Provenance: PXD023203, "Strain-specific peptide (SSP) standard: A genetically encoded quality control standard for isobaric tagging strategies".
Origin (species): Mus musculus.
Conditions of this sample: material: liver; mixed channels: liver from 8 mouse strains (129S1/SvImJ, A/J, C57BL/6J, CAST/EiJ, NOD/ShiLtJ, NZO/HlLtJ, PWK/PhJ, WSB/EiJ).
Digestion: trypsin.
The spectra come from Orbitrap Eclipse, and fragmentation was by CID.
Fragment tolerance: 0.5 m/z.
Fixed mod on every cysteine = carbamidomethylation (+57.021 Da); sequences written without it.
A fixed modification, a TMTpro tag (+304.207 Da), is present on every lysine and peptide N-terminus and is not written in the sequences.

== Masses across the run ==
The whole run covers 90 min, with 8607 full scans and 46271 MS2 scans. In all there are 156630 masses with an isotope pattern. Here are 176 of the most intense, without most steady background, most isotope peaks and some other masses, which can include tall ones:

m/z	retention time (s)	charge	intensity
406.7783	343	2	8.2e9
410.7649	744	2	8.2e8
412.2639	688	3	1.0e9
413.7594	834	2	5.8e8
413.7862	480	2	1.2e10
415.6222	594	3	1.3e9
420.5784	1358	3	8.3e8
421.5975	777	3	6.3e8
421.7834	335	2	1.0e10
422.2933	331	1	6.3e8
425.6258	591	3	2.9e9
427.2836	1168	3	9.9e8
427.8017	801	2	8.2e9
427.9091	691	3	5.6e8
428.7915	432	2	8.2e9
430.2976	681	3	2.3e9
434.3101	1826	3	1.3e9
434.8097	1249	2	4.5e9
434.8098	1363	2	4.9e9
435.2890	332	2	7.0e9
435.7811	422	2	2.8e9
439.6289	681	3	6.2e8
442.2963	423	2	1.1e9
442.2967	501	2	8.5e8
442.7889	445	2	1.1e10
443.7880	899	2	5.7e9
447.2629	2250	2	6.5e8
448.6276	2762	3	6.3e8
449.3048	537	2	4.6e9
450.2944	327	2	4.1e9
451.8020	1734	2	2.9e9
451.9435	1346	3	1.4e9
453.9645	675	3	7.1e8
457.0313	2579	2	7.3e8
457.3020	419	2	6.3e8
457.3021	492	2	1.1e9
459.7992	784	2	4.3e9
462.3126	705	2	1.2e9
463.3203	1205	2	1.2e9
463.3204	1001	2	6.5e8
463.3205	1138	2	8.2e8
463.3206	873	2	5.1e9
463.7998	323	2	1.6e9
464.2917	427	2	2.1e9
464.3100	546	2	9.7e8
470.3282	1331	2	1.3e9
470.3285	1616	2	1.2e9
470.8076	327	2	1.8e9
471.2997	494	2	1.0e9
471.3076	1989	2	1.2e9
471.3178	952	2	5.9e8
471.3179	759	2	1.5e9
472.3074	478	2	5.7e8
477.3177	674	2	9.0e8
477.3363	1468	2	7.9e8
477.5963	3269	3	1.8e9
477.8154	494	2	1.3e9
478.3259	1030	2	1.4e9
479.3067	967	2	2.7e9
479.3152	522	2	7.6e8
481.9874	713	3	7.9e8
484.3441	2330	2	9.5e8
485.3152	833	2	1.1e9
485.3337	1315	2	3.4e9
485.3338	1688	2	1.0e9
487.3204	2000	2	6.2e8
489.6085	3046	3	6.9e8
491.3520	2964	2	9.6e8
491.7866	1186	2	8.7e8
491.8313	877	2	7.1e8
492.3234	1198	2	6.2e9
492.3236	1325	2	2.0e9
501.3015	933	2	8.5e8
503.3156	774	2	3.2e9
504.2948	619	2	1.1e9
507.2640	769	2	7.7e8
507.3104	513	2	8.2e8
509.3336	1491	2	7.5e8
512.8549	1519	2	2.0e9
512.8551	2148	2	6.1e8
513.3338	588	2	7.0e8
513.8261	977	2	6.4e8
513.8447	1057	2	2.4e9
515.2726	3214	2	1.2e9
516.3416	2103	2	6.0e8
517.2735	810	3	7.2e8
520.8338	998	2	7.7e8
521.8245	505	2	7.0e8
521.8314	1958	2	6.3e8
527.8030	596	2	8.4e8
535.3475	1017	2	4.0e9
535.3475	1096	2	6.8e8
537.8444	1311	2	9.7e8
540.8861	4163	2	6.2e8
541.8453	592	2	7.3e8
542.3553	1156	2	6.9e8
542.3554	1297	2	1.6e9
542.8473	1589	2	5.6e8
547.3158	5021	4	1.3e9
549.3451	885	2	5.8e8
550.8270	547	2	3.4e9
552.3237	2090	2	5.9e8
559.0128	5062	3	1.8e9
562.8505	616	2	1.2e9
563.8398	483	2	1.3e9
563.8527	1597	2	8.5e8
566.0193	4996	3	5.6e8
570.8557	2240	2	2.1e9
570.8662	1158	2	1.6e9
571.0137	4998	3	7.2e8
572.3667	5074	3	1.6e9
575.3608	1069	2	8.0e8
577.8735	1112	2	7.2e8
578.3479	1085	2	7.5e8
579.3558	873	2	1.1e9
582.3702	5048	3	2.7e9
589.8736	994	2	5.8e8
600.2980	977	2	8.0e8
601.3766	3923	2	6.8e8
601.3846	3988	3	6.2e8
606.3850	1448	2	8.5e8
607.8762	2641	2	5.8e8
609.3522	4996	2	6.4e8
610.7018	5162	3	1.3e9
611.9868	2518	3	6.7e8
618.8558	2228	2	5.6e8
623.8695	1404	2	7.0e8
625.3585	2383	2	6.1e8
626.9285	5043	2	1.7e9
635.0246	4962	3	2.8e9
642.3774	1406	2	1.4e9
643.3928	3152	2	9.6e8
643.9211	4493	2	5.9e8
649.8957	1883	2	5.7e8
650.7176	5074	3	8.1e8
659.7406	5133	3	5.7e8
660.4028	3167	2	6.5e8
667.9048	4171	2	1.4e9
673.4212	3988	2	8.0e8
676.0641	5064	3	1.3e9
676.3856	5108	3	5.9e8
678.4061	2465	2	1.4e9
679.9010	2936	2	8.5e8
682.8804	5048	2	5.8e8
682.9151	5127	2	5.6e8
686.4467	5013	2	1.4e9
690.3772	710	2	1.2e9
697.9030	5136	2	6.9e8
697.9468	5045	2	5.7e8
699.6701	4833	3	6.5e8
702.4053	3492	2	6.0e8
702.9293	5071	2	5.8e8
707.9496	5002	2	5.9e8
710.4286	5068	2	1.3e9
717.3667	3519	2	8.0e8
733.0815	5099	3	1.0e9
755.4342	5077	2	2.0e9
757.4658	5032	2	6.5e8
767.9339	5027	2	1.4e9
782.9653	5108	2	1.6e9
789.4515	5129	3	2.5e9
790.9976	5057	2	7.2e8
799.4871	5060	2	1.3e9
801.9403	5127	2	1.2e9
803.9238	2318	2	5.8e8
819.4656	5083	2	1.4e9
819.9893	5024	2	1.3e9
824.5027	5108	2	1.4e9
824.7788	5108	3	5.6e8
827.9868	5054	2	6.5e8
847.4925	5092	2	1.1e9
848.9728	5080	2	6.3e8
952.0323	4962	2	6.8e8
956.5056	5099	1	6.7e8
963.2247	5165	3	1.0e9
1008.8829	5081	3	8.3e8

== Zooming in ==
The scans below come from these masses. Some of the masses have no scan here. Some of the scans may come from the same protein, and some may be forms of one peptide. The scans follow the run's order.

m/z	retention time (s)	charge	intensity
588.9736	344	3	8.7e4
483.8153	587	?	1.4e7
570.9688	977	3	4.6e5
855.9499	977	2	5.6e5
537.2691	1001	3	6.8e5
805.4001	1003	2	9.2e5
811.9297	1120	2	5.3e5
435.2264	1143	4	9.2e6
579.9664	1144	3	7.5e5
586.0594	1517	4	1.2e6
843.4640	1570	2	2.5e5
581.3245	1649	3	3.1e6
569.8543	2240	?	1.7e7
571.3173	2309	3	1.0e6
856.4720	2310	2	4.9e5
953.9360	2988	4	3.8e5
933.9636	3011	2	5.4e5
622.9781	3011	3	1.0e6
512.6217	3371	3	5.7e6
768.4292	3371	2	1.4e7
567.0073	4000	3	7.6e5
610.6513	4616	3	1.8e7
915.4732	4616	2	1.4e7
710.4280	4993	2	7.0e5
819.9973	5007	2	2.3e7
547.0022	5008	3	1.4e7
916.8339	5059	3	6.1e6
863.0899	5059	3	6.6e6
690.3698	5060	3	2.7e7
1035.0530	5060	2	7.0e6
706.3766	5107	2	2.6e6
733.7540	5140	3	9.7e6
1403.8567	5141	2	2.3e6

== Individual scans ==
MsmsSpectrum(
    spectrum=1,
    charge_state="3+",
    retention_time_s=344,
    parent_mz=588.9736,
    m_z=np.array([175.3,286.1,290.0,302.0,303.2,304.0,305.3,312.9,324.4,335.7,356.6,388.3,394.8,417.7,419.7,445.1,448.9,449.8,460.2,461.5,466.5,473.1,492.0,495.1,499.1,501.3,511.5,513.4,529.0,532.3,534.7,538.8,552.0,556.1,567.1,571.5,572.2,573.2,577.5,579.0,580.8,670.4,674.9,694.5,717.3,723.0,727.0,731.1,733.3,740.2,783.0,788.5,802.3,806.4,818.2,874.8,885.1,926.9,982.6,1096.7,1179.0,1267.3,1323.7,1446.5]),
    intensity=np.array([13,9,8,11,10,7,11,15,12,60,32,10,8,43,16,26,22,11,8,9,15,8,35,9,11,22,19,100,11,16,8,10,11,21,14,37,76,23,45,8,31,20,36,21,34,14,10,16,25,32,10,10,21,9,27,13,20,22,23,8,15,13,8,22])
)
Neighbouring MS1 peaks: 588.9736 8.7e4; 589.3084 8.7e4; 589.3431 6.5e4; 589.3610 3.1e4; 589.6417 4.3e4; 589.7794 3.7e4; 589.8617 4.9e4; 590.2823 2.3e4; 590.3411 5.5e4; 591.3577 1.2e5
Match: NNHLNQAVHEER (confidence 70%)
Protein: RalA-binding protein 1 (Ralbp1, Q62172), if the peptide is right
Explained peaks: y1 = 175.3, y2-18 or y4^2+ = 286.1, b3^2+ = 335.7, b9^3+ = 445.1, y8^2+ = 492.0, b6^2+ = 513.4, b3 = 670.4, y6 = 740.2, y8 = 982.6, b7 = 1096.7

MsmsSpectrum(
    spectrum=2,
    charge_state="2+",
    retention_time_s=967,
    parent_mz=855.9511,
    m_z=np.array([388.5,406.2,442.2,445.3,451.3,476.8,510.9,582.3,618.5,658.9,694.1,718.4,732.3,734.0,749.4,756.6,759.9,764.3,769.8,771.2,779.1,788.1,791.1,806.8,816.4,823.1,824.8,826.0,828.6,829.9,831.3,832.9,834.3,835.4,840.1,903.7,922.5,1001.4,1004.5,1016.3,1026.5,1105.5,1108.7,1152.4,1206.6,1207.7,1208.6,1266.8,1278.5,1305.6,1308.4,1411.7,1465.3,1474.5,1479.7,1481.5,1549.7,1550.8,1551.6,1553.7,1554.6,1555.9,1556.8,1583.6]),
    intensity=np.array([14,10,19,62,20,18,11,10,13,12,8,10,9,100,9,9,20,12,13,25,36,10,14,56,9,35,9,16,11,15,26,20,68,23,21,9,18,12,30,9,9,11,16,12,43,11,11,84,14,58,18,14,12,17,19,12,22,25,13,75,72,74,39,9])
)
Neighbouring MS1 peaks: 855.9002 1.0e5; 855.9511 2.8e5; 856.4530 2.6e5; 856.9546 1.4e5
Match: TVTTGASTGADVNGR (confidence 99%)
Protein: Aldehyde oxidase 3 (Aox3, G3X982)
Explained peaks: b1 = 406.2, y4 = 445.3, b5 = 764.3, b7 = 922.5, y11 = 1004.5, y12 = 1105.5, y13 = 1206.6, y13 iso1 = 1207.7, b11 = 1266.8, y14 = 1305.6, b13 = 1479.7

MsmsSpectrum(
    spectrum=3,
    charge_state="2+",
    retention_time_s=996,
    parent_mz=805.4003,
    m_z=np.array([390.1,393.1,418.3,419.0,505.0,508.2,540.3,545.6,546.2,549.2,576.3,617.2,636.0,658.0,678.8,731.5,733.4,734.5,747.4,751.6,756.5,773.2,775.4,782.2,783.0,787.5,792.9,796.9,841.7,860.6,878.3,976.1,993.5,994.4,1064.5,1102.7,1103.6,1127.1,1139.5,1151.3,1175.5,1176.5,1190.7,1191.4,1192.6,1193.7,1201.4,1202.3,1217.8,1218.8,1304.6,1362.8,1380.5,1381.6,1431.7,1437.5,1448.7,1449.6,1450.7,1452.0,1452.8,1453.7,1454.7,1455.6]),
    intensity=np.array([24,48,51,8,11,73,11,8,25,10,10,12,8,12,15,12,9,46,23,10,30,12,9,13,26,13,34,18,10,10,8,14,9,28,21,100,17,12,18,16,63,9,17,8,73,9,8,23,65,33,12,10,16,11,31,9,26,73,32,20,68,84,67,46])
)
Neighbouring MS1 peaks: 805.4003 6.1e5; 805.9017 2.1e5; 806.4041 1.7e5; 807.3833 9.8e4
Match: IQANQQDDSMR (confidence 99%)
Protein: Lipolysis-stimulated lipoprotein receptor (Lsr, Q99KG5)
Explained peaks: y3 = 393.1, b1 = 418.3, y4 = 508.2, b2 = 546.2, b3 = 617.2, b4 = 731.5, y6-18 = 733.4, y8 = 993.5, y9 = 1064.5, b7 = 1102.7, b7 iso1 = 1103.6, y10 = 1192.6, y10 iso1 = 1193.7, b8 = 1217.8, b8 iso1 = 1218.8, b9 = 1304.6

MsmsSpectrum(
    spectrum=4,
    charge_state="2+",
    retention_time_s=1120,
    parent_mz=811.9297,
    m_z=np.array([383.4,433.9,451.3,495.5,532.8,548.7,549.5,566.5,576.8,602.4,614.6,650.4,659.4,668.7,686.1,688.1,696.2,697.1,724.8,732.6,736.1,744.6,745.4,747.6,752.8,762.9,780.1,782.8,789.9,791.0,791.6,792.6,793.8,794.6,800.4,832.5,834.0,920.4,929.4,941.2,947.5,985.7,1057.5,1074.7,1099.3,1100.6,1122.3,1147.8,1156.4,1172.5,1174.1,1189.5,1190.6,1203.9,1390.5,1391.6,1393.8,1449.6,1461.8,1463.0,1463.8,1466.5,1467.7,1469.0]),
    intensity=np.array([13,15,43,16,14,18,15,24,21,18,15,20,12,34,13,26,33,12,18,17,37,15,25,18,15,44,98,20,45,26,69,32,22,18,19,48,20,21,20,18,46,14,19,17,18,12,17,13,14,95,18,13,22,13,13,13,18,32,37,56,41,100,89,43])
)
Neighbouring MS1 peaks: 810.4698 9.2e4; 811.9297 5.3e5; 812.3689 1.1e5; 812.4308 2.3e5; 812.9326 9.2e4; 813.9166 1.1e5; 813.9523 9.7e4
Match: EELDEHDK (confidence 95%)
Protein: Thyroid hormone receptor-associated protein 3 (Thrap3, Q569Z6)
Explained peaks: y1 = 451.3, y2 = 566.5, y4 = 832.5, b5 = 920.4, y5-18 = 929.4, y5 = 947.5, b6 = 1057.5, b7 = 1172.5, y7 = 1189.5

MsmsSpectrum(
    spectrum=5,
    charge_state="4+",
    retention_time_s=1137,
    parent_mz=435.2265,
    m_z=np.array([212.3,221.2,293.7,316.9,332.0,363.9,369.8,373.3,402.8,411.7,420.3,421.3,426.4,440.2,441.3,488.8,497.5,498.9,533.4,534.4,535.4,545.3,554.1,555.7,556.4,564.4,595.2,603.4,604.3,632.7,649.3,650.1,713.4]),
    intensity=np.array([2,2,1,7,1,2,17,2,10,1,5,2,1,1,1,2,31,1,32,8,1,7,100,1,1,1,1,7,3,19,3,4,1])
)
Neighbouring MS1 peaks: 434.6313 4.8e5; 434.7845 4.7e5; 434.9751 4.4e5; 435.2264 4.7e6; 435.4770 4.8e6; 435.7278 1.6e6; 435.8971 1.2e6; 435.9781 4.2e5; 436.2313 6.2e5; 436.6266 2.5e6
Match: DIVLNGHEDEHR (confidence 99%)
Protein: 3 beta-hydroxysteroid dehydrogenase/Delta 5-->4-isomerase type 3 (Hsd3b3, P26150)
Explained peaks: y9^3+ = 369.8, y10^3+ or y6-18^2+ = 402.8, b1 = 420.3, b1 iso1 = 421.3, y8^2+ = 497.5, b2 = 533.4, b2 iso1 = 534.4, y9^2+ = 554.1, y10^2+ = 603.4, b3 = 632.7, b9^2+ = 649.3

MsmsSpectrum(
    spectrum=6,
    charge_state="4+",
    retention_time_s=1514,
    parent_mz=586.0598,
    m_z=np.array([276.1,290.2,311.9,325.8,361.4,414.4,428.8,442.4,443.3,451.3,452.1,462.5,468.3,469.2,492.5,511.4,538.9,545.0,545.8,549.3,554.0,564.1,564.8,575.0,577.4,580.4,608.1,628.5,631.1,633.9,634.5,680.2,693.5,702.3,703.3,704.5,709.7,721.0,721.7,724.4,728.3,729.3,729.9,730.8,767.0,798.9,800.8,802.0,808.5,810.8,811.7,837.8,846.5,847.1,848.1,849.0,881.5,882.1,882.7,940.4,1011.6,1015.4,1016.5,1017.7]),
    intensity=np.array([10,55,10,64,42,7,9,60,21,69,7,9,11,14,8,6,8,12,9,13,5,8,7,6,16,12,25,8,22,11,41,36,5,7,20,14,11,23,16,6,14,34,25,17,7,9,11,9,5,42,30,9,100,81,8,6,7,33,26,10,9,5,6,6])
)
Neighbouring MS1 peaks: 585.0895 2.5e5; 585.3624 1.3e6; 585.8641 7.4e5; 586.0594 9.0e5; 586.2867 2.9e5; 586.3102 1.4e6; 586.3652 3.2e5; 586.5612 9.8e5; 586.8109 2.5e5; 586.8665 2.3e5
Match: unknown

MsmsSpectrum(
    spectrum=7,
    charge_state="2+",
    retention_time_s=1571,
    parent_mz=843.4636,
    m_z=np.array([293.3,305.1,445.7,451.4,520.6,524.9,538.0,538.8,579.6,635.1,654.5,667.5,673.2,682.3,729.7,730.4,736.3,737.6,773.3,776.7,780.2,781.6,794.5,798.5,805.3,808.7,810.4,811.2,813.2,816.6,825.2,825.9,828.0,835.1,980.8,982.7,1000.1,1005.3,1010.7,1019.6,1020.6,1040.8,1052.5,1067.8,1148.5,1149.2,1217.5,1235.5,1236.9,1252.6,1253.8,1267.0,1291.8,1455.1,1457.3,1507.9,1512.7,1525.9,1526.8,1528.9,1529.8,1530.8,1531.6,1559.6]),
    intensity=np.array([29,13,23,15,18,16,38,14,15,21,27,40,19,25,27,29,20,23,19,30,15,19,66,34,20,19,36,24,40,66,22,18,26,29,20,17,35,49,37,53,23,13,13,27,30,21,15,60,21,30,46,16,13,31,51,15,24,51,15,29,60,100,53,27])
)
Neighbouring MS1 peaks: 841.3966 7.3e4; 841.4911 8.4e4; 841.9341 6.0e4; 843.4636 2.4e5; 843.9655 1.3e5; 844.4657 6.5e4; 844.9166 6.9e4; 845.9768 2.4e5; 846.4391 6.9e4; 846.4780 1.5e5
Match: ENQETLESK (confidence 99%)
Protein: STE20-like serine/threonine-protein kinase (Slk, O54988)
Explained peaks: y1 = 451.4, y3 = 667.5, y4 = 780.2, b4 = 805.3, y6 = 1010.7, b6 = 1019.6, b6 iso1 = 1020.6, b7 = 1148.5, b8-18 = 1217.5, b8 = 1235.5, y8 = 1252.6

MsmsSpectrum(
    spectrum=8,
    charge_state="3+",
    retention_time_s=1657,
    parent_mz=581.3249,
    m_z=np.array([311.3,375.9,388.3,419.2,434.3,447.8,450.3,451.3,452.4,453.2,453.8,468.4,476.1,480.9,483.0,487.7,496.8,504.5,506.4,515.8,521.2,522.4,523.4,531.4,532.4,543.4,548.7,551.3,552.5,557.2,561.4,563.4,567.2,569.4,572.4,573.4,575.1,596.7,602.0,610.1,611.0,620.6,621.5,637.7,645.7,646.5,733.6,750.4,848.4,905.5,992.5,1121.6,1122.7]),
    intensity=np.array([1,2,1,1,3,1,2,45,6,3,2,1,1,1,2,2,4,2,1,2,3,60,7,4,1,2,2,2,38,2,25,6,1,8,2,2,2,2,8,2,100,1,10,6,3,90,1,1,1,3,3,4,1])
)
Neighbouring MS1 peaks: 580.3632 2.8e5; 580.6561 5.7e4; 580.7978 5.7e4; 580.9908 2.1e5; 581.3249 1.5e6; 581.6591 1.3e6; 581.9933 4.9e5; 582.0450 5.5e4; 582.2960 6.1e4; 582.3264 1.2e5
Match: NAGVSDGSEVAK (confidence 99%)
Protein: Adenosine 5'-monophosphoramidase HINT2 (Hint2, Q9D0S9)
Explained peaks: y1-17 = 434.3, y1 = 451.3, y1 iso1 = 452.4, y2 = 522.4, y2 iso1 = 523.4, y8^2+ = 548.7, b9-18^2+ = 552.5, b9^2+ = 561.4, b10^2+ = 611.0, y3 = 621.5, b11^2+ = 646.5, b6 = 848.4, b7 = 905.5, b8 = 992.5, b9 = 1121.6, b9 iso1 = 1122.7

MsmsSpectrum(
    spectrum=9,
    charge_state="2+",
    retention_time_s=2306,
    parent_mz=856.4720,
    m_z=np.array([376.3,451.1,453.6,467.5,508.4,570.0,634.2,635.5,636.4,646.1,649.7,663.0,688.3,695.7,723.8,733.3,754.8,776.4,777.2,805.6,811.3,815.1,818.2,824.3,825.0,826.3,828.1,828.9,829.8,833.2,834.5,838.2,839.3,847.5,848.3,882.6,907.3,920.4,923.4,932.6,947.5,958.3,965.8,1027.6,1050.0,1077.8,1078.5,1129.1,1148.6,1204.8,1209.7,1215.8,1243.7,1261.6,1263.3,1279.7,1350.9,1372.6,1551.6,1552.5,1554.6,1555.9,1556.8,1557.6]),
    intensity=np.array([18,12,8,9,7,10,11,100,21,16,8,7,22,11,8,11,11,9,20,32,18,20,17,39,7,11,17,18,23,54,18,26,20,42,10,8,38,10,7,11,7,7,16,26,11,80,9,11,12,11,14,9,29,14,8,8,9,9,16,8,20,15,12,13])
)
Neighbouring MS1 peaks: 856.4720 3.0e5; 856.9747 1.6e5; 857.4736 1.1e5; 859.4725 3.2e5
Match: GATEEDGIPSK (confidence 99%)
Protein: Choline-phosphate cytidylyltransferase A (Pcyt1a, P49586)
Explained peaks: y1 = 451.1, y3 = 635.5, y3 iso1 = 636.4, y5 = 805.6, p-18^2+ = 847.5, b6 = 907.3, y6 = 920.4, b7-17 = 947.5, b8 = 1077.8, b10-18 = 1243.7, b10 = 1261.6, y9 = 1279.7, y10 = 1350.9

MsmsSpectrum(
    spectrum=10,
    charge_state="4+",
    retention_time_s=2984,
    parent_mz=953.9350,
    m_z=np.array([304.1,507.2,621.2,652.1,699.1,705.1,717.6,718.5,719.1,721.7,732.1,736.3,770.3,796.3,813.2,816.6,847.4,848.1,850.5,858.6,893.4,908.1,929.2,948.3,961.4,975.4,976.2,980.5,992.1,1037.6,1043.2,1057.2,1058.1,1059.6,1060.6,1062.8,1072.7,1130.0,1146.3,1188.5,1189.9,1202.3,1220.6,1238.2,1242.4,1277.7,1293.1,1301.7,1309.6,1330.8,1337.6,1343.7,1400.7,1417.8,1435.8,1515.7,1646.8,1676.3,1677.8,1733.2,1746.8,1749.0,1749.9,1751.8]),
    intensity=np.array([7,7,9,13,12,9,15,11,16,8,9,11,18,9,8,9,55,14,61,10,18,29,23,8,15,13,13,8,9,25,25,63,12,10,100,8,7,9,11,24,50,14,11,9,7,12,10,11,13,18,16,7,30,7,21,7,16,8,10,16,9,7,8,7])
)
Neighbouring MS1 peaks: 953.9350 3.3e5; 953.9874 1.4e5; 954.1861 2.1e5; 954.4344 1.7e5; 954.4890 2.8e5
Match: VYREEEEEEEEGHYPPAPPPYSETDSQASR as its M+1 isotope (confidence 85%)
Protein: Lipolysis-stimulated lipoprotein receptor (Lsr, Q99KG5)
Explained peaks: y16^2+ = 850.5, y8 = 893.4, b13^2+ = 975.4, y9 = 980.5, b14^2+ = 1057.2, b17^2+ = 1189.9, b18^2+ = 1238.2, b19-18^2+ = 1277.7, y12 = 1337.6, y13-17 = 1417.8, b23-18^2+ = 1515.7, b26^2+ = 1676.3

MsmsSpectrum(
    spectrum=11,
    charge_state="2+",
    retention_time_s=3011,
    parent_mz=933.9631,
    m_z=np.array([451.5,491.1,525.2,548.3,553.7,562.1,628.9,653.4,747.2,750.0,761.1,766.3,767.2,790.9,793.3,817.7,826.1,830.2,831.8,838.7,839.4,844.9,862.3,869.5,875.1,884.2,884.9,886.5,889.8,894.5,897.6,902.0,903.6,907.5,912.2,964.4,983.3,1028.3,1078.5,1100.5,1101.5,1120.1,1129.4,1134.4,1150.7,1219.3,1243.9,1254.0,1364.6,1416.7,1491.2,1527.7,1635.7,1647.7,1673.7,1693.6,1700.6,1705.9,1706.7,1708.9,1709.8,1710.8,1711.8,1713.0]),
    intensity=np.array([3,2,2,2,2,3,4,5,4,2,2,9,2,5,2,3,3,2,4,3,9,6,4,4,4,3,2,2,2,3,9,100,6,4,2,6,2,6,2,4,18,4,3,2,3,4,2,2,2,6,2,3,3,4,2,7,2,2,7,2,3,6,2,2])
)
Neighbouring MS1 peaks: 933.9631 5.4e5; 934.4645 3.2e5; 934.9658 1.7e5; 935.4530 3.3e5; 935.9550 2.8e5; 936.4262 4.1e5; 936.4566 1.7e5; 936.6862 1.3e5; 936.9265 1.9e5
Match: GYQADM[+15.9949]DWEK (confidence 90%)
Protein: Aldehyde oxidase 3 (Aox3, G3X982)
Explained peaks: y1 = 451.5, b2 = 525.2, b3 = 653.4, y3 = 766.3, y3 iso1 = 767.2, b5 = 839.4, b7 = 1101.5, b9 = 1416.7

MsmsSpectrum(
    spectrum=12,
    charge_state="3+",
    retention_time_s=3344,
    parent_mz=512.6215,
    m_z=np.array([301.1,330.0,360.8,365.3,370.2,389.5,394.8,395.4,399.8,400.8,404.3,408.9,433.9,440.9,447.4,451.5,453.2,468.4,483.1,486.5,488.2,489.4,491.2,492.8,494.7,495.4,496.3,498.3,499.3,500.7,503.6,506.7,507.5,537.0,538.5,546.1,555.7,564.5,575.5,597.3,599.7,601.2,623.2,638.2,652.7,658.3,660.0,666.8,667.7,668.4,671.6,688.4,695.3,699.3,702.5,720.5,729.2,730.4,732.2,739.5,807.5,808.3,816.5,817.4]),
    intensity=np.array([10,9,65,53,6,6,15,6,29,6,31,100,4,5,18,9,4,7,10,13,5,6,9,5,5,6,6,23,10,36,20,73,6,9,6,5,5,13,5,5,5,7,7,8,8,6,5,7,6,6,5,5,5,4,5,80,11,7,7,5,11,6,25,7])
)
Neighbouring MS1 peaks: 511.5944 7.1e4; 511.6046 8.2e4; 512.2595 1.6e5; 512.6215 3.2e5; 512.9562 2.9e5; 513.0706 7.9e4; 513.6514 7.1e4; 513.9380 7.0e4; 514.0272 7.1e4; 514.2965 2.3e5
Match: AAPGGASPTIFSR (confidence 99%)
Protein: Adenosine 5'-monophosphoramidase HINT2 (Hint2, Q9D0S9)
Explained peaks: y6^2+ = 360.8, b6^2+ = 365.3, b7-18^2+ = 399.8, y7^2+ = 404.3, b7^2+ = 408.9, b2 = 447.4, p-18^3+ = 506.7, b10^2+ = 564.5, b4 = 601.2, b5 = 658.3, y6 = 720.5, y7 = 807.5, y7 iso1 = 808.3, b7 = 816.5, b7 iso1 = 817.4

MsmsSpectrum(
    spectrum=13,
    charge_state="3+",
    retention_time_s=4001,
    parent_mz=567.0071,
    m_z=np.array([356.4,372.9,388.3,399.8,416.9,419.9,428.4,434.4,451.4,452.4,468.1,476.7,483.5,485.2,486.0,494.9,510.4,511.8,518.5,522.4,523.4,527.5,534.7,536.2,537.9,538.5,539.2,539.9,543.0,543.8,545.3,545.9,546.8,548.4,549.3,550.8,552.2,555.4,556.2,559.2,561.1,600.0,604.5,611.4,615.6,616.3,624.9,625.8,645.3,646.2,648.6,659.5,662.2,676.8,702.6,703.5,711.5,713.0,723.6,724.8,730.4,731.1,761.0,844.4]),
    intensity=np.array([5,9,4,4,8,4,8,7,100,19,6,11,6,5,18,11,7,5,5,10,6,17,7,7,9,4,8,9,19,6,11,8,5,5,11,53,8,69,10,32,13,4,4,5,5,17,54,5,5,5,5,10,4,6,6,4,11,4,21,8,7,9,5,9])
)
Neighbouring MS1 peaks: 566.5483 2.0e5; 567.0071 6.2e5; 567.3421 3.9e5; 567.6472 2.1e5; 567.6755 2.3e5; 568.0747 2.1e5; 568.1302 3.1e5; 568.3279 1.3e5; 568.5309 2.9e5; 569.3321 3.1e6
Match: AVLAANGSM[+15.9949]LK (confidence 99%)
Protein: 3 beta-hydroxysteroid dehydrogenase/Delta 5-->4-isomerase type 3 (Hsd3b3, P26150) (or a close relative)
Explained peaks: y5^2+ = 428.4, y1 or b7^2+ = 451.4, b8^2+ = 494.9, b9-18^2+ = 559.2, p-18^3+ = 561.1, b10^2+ = 624.9, b4 = 659.5, y3 = 711.5, b5 = 730.4, b6 = 844.4

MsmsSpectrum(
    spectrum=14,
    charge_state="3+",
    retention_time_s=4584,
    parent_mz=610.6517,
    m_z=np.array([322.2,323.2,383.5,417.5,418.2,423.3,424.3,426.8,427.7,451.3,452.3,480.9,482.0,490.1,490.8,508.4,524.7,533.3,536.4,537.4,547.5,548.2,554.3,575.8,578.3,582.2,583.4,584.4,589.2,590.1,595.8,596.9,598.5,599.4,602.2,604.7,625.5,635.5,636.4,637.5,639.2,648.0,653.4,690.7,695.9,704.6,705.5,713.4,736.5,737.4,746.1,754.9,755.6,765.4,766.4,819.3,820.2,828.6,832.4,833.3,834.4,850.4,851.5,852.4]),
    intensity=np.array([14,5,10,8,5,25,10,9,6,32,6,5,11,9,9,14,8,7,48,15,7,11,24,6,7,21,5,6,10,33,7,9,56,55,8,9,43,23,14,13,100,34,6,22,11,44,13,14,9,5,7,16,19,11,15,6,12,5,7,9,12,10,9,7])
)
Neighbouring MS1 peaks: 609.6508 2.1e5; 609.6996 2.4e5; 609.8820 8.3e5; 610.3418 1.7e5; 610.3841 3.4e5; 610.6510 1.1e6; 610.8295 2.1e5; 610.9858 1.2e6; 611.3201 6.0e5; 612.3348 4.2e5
Match: MAEESQNTVLTFR (confidence 99%)
Protein: Aldehyde oxidase 3 (Aox3, G3X982)
Explained peaks: y2 = 322.2, y3 = 423.3, y8-18^2+ = 480.9, y8^2+ = 490.1, b6^2+ = 490.8, y9^2+ = 533.3, y4 = 536.4, y4 iso1 = 537.4, b8^2+ = 598.5, p-18^3+ = 604.7, y5 = 635.5, b9^2+ = 648.0, b10^2+ = 704.6, y6 = 736.5, y6 iso1 = 737.4, b11-18^2+ = 746.1, b11^2+ = 754.9, b4 = 765.4, b12^2+ = 828.6

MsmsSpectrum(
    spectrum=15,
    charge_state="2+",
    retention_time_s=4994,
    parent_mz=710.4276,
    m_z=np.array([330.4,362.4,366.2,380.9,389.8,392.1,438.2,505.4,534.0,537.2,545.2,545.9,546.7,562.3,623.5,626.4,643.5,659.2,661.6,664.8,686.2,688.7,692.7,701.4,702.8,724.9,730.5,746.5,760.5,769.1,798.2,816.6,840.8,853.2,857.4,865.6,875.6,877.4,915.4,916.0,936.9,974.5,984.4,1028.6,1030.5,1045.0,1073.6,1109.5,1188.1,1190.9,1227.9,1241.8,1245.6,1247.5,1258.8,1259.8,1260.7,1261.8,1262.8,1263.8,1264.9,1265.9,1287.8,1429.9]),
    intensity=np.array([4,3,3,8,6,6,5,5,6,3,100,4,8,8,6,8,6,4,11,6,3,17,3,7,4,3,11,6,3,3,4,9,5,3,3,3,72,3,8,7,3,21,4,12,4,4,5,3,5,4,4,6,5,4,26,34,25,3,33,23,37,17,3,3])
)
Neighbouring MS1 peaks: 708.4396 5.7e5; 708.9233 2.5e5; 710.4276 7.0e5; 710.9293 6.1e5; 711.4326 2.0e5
Match: SLGVVDVVTAR (confidence 99%)
Protein: Aldehyde oxidase 3 (Aox3, G3X982)
Explained peaks: b2 = 505.4, y5 = 545.2, b3 = 562.3, b4 = 661.6, b5 = 760.5, b6-18 = 857.4, b6 = 875.6, y9 = 915.4, b7 = 974.5, y10 = 1028.6, b8 = 1073.6, b10 = 1245.6

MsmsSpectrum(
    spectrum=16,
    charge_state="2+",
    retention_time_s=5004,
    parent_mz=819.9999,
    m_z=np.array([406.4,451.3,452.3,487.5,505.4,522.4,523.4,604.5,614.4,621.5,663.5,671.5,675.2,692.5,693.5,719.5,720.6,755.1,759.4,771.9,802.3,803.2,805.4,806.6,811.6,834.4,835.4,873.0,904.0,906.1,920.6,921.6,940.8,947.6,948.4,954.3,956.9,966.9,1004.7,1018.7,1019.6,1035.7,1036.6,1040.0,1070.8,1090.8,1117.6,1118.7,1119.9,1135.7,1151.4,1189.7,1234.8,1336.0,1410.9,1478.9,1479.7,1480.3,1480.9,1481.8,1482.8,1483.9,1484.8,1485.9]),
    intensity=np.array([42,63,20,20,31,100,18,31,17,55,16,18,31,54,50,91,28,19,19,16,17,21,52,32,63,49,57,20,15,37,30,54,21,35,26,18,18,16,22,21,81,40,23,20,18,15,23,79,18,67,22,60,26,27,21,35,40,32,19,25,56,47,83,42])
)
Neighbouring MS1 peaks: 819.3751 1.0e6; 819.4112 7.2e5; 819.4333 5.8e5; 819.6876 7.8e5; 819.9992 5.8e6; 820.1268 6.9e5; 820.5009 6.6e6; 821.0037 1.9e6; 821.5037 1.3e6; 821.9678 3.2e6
Match: TVVDDIAVAK (confidence 99%)
Protein: Alcohol dehydrogenase 1 (Adh1, P00329)
Explained peaks: b1 = 406.4, y1 = 451.3, y1 iso1 = 452.3, b2-18 = 487.5, b2 = 505.4, y2 = 522.4, y2 iso1 = 523.4, b3 = 604.5, y3 = 621.5, y4 = 692.5, b4 = 719.5, b4 iso1 = 720.6, y5 = 805.4, b5 = 834.4, y6 = 920.6, b6 = 947.6, b6 iso1 = 948.4, b7 = 1018.7, y7 = 1035.7, y7 iso1 = 1036.6, b8 = 1117.6

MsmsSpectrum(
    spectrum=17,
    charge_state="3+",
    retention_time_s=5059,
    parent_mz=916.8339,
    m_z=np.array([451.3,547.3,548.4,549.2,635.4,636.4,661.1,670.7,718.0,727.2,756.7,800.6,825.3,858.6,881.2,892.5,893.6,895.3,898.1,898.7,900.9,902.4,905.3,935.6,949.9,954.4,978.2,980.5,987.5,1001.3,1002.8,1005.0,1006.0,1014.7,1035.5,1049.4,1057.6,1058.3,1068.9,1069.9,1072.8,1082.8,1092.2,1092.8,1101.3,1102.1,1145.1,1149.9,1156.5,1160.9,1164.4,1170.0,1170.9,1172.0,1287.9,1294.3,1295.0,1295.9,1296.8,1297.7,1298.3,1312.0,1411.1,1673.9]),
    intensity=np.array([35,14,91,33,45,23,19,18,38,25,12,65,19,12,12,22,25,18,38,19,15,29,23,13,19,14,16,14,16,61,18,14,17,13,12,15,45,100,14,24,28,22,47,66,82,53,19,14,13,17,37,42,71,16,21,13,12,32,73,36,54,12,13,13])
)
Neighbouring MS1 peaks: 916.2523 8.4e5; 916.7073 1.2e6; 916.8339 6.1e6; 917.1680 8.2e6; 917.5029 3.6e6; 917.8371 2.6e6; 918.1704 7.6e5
Match: FNGGGHINHTIFWTNLSPK (confidence 99%)
Protein: Superoxide dismutase [Mn], mitochondrial (Sod2, P09671)
Explained peaks: y1 = 451.3, y2 = 548.4, y2 iso1 = 549.2, y3 = 635.4, y3 iso1 = 636.4, b10^2+ = 670.7, b11-18^2+ = 718.0, b11^2+ = 727.2, b12^2+ = 800.6, b13^2+ = 893.6, b7 = 987.5, b15^2+ = 1001.3, y15^2+ = 1035.5, b16^2+ = 1057.6, y17^2+ = 1092.2, b17^2+ = 1101.3, b18^2+ = 1149.9, y8 = 1296.8, y8 iso1 = 1297.7

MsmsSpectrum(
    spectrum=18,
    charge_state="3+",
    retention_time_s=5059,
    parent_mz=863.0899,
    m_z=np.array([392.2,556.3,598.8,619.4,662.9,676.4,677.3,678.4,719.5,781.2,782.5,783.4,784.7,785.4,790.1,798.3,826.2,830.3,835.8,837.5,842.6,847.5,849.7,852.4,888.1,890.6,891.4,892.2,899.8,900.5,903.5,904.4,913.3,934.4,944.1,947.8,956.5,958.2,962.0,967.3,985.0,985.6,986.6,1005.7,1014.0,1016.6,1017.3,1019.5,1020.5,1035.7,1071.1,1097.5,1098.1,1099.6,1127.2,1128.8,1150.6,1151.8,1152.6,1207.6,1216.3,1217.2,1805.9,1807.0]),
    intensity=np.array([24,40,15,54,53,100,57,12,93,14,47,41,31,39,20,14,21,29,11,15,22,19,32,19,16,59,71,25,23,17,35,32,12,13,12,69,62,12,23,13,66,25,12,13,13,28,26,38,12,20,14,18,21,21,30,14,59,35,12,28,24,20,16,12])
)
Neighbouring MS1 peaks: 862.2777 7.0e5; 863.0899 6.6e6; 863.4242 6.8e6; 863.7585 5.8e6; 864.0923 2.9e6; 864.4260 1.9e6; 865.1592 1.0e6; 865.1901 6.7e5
Match: NHPEPSTEQIMETLGGNLCR (confidence 99%)
Protein: Aldehyde oxidase 3 (Aox3, G3X982)
Explained peaks: b2 = 556.3, b8^2+ = 598.8, y5 = 619.4, b9^2+ = 662.9, y6 = 676.4, y6 iso1 = 677.3, b10^2+ = 719.5, b4 = 782.5, b11^2+ = 785.4, b12^2+ = 849.7, y8 = 890.6, y16^2+ = 903.5, b14-18^2+ = 947.8, b14^2+ = 956.5, b15^2+ = 985.0, y18^2+ = 1016.6, y9 = 1019.5, y9 iso1 = 1020.5, b18^2+ = 1127.2, y10 = 1150.6, y10 iso1 = 1151.8, y16 = 1805.9, y16 iso1 = 1807.0

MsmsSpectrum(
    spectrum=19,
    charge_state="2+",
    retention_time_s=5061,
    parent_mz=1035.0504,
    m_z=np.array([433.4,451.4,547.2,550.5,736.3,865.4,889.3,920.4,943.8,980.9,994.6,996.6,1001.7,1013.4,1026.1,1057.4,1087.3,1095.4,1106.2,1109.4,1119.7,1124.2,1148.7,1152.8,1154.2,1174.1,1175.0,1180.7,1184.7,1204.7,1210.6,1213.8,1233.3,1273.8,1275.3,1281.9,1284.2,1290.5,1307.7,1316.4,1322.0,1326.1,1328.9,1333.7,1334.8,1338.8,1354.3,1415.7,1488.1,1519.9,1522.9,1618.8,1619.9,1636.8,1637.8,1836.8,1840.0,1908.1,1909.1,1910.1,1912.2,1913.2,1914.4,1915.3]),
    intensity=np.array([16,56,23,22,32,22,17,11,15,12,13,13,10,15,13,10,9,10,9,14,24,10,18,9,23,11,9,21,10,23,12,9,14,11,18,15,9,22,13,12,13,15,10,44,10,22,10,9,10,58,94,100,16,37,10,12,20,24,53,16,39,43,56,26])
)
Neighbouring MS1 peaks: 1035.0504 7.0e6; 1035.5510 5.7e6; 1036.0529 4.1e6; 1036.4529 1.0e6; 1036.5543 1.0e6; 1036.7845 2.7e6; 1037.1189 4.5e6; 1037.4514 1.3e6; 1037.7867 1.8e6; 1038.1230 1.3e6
Match: QNPSGTWEEWVK (confidence 99%)
Protein: Aldehyde oxidase 3 (Aox3, G3X982)
Explained peaks: b1 = 433.4, y1 = 451.4, b2 = 547.2, y2 = 550.5, y3 = 736.3, y5 = 994.6, p-18^2+ = 1026.1, y6 = 1180.7, b8 = 1204.7, y7 = 1281.9, b9 = 1333.7, b9 iso1 = 1334.8, y8 = 1338.8, b10 = 1519.9, y10 = 1522.9, b11 = 1618.8, y11 = 1636.8, y11 iso1 = 1637.8

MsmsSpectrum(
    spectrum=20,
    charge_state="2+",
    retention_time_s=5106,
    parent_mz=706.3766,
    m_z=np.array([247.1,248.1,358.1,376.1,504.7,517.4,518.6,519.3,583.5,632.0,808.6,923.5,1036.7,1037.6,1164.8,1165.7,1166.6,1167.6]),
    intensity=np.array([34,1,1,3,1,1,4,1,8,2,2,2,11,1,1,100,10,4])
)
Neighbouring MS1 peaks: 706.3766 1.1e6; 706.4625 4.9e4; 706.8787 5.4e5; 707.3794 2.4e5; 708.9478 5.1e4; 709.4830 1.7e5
Match: IVYQDIEPM (confidence 99%)
Protein: Aldehyde oxidase 3 (Aox3, G3X982)
Explained peaks: y2 = 247.1, y3-18 = 358.1, y3 = 376.1, b2 = 517.4, b4 = 808.6, b5 = 923.5, b6 = 1036.7, b6 iso1 = 1037.6, b7 = 1165.7, b7 iso1 = 1166.6

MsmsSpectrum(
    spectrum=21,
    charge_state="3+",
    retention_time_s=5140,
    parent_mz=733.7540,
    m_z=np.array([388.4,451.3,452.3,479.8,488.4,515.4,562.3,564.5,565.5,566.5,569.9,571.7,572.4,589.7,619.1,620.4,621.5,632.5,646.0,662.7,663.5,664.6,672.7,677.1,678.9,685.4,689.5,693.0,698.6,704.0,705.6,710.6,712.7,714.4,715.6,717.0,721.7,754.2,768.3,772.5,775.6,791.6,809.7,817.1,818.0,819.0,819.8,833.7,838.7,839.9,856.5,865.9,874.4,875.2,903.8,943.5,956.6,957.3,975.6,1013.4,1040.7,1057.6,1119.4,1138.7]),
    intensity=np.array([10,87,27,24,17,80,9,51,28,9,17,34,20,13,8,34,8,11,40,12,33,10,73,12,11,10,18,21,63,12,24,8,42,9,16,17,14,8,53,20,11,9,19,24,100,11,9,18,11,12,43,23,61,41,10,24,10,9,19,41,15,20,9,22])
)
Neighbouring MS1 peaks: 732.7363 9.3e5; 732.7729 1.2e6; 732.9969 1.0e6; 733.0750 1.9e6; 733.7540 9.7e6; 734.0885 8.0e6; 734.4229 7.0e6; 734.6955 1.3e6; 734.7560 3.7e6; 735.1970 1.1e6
Match: GLSPIWAINSPATAEVIR (confidence 90%)
Protein: Aldehyde oxidase 3 (Aox3, G3X982)
Explained peaks: b3 = 562.3, b10-18^2+ = 663.5, b10^2+ = 672.7, y13^2+ = 714.4, b5-18 = 754.2, b5 = 772.5, b14-18^2+ = 833.7, y8 = 856.5, y9 = 943.5, b16^2+ = 956.6, b17^2+ = 1013.4, y10 = 1057.6

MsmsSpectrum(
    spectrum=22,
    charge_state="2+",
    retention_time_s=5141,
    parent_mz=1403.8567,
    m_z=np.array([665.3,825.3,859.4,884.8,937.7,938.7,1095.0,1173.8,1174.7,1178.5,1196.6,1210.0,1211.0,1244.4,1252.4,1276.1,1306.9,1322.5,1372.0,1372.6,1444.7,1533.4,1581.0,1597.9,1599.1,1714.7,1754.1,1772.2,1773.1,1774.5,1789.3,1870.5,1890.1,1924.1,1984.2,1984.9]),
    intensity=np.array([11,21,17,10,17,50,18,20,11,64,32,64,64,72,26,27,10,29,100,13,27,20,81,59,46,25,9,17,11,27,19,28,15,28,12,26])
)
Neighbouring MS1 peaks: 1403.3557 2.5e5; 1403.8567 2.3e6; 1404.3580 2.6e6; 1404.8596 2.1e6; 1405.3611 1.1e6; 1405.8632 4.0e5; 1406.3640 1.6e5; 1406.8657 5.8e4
Match: KFPLDPLITHVLPFEK (confidence 99%)
Protein: Alcohol dehydrogenase 1 (Adh1, P00329)
Explained peaks: b2 = 884.8, y5 = 937.7, b4 = 1095.0, y7 = 1173.8, y7 iso1 = 1174.7, b5 = 1210.0, b6 = 1306.9, b8 = 1533.4, y11 = 1597.9, y11 iso1 = 1599.1, b10-17 = 1754.1, b11 = 1870.5

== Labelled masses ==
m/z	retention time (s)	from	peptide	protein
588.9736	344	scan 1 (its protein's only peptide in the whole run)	NNHLNQAVHEER (uncertain)	Ralbp1, if the peptide is right (rests on one peptide)
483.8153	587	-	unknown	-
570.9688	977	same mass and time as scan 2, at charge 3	TVTTGASTGADVNGR	Aox3
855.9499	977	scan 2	TVTTGASTGADVNGR	Aox3
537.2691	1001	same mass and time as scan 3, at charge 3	IQANQQDDSMR	Lsr
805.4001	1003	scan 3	IQANQQDDSMR	Lsr
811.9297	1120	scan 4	EELDEHDK	Thrap3
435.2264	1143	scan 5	DIVLNGHEDEHR	Hsd3b3
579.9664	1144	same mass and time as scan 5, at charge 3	DIVLNGHEDEHR	Hsd3b3
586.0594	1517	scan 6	unknown	-
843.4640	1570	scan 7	ENQETLESK	Slk
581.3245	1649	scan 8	NAGVSDGSEVAK	Hint2
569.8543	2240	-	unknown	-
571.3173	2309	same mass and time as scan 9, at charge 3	GATEEDGIPSK	Pcyt1a
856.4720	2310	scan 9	GATEEDGIPSK	Pcyt1a
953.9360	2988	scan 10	VYREEEEEEEEGHYPPAPPPYSETDSQASR as its M+1 isotope	Lsr
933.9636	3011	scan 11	GYQADM[+15.9949]DWEK	Aox3
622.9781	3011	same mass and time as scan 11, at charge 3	GYQADM[+15.9949]DWEK	Aox3
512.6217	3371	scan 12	AAPGGASPTIFSR	Hint2
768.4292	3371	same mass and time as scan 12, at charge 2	AAPGGASPTIFSR	Hint2
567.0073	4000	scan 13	AVLAANGSM[+15.9949]LK	Hsd3b3 (or a close relative)
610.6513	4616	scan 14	MAEESQNTVLTFR	Aox3
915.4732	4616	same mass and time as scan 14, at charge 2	MAEESQNTVLTFR	Aox3
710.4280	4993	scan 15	SLGVVDVVTAR	Aox3
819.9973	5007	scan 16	TVVDDIAVAK	Adh1
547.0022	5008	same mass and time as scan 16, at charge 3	TVVDDIAVAK	Adh1
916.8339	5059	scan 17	FNGGGHINHTIFWTNLSPK	Sod2
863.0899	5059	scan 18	NHPEPSTEQIMETLGGNLCR	Aox3
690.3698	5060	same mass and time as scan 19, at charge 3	QNPSGTWEEWVK	Aox3
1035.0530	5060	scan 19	QNPSGTWEEWVK	Aox3
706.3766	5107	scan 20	IVYQDIEPM	Aox3
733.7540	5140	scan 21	GLSPIWAINSPATAEVIR	Aox3
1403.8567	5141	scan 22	KFPLDPLITHVLPFEK	Adh1

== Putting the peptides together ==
- Scans 2, 11, 14, 15, 18, 19, 20 and 21: 8 peptides of Aldehyde oxidase 3 (Aox3, G3X982). These scans cover residues 134-153, 225-237, 635-645, 691-699, 1079-1093, 1112-1123, 1140-1149 and 1291-1308 of its 1335 residues.
- Scans 3 and 10: 2 peptides of Lipolysis-stimulated lipoprotein receptor (Lsr, Q99KG5). These scans cover residues 336-346 and 548-577 of its 594 residues.
- Scans 5 and 13: 2 peptides of 3 beta-hydroxysteroid dehydrogenase/Delta 5-->4-isomerase type 3 (Hsd3b3, P26150). These scans cover residues 136-147 and 165-175 of its 373 residues. 1 of the peptides could also come from a close relative.
- Scans 8 and 12: 2 peptides of Adenosine 5'-monophosphoramidase HINT2 (Hint2, Q9D0S9). These scans cover residues 31-42 and 46-58 of its 163 residues.
- Scans 16 and 22: 2 peptides of Alcohol dehydrogenase 1 (Adh1, P00329). These scans cover residues 151-160 and 340-355 of its 375 residues.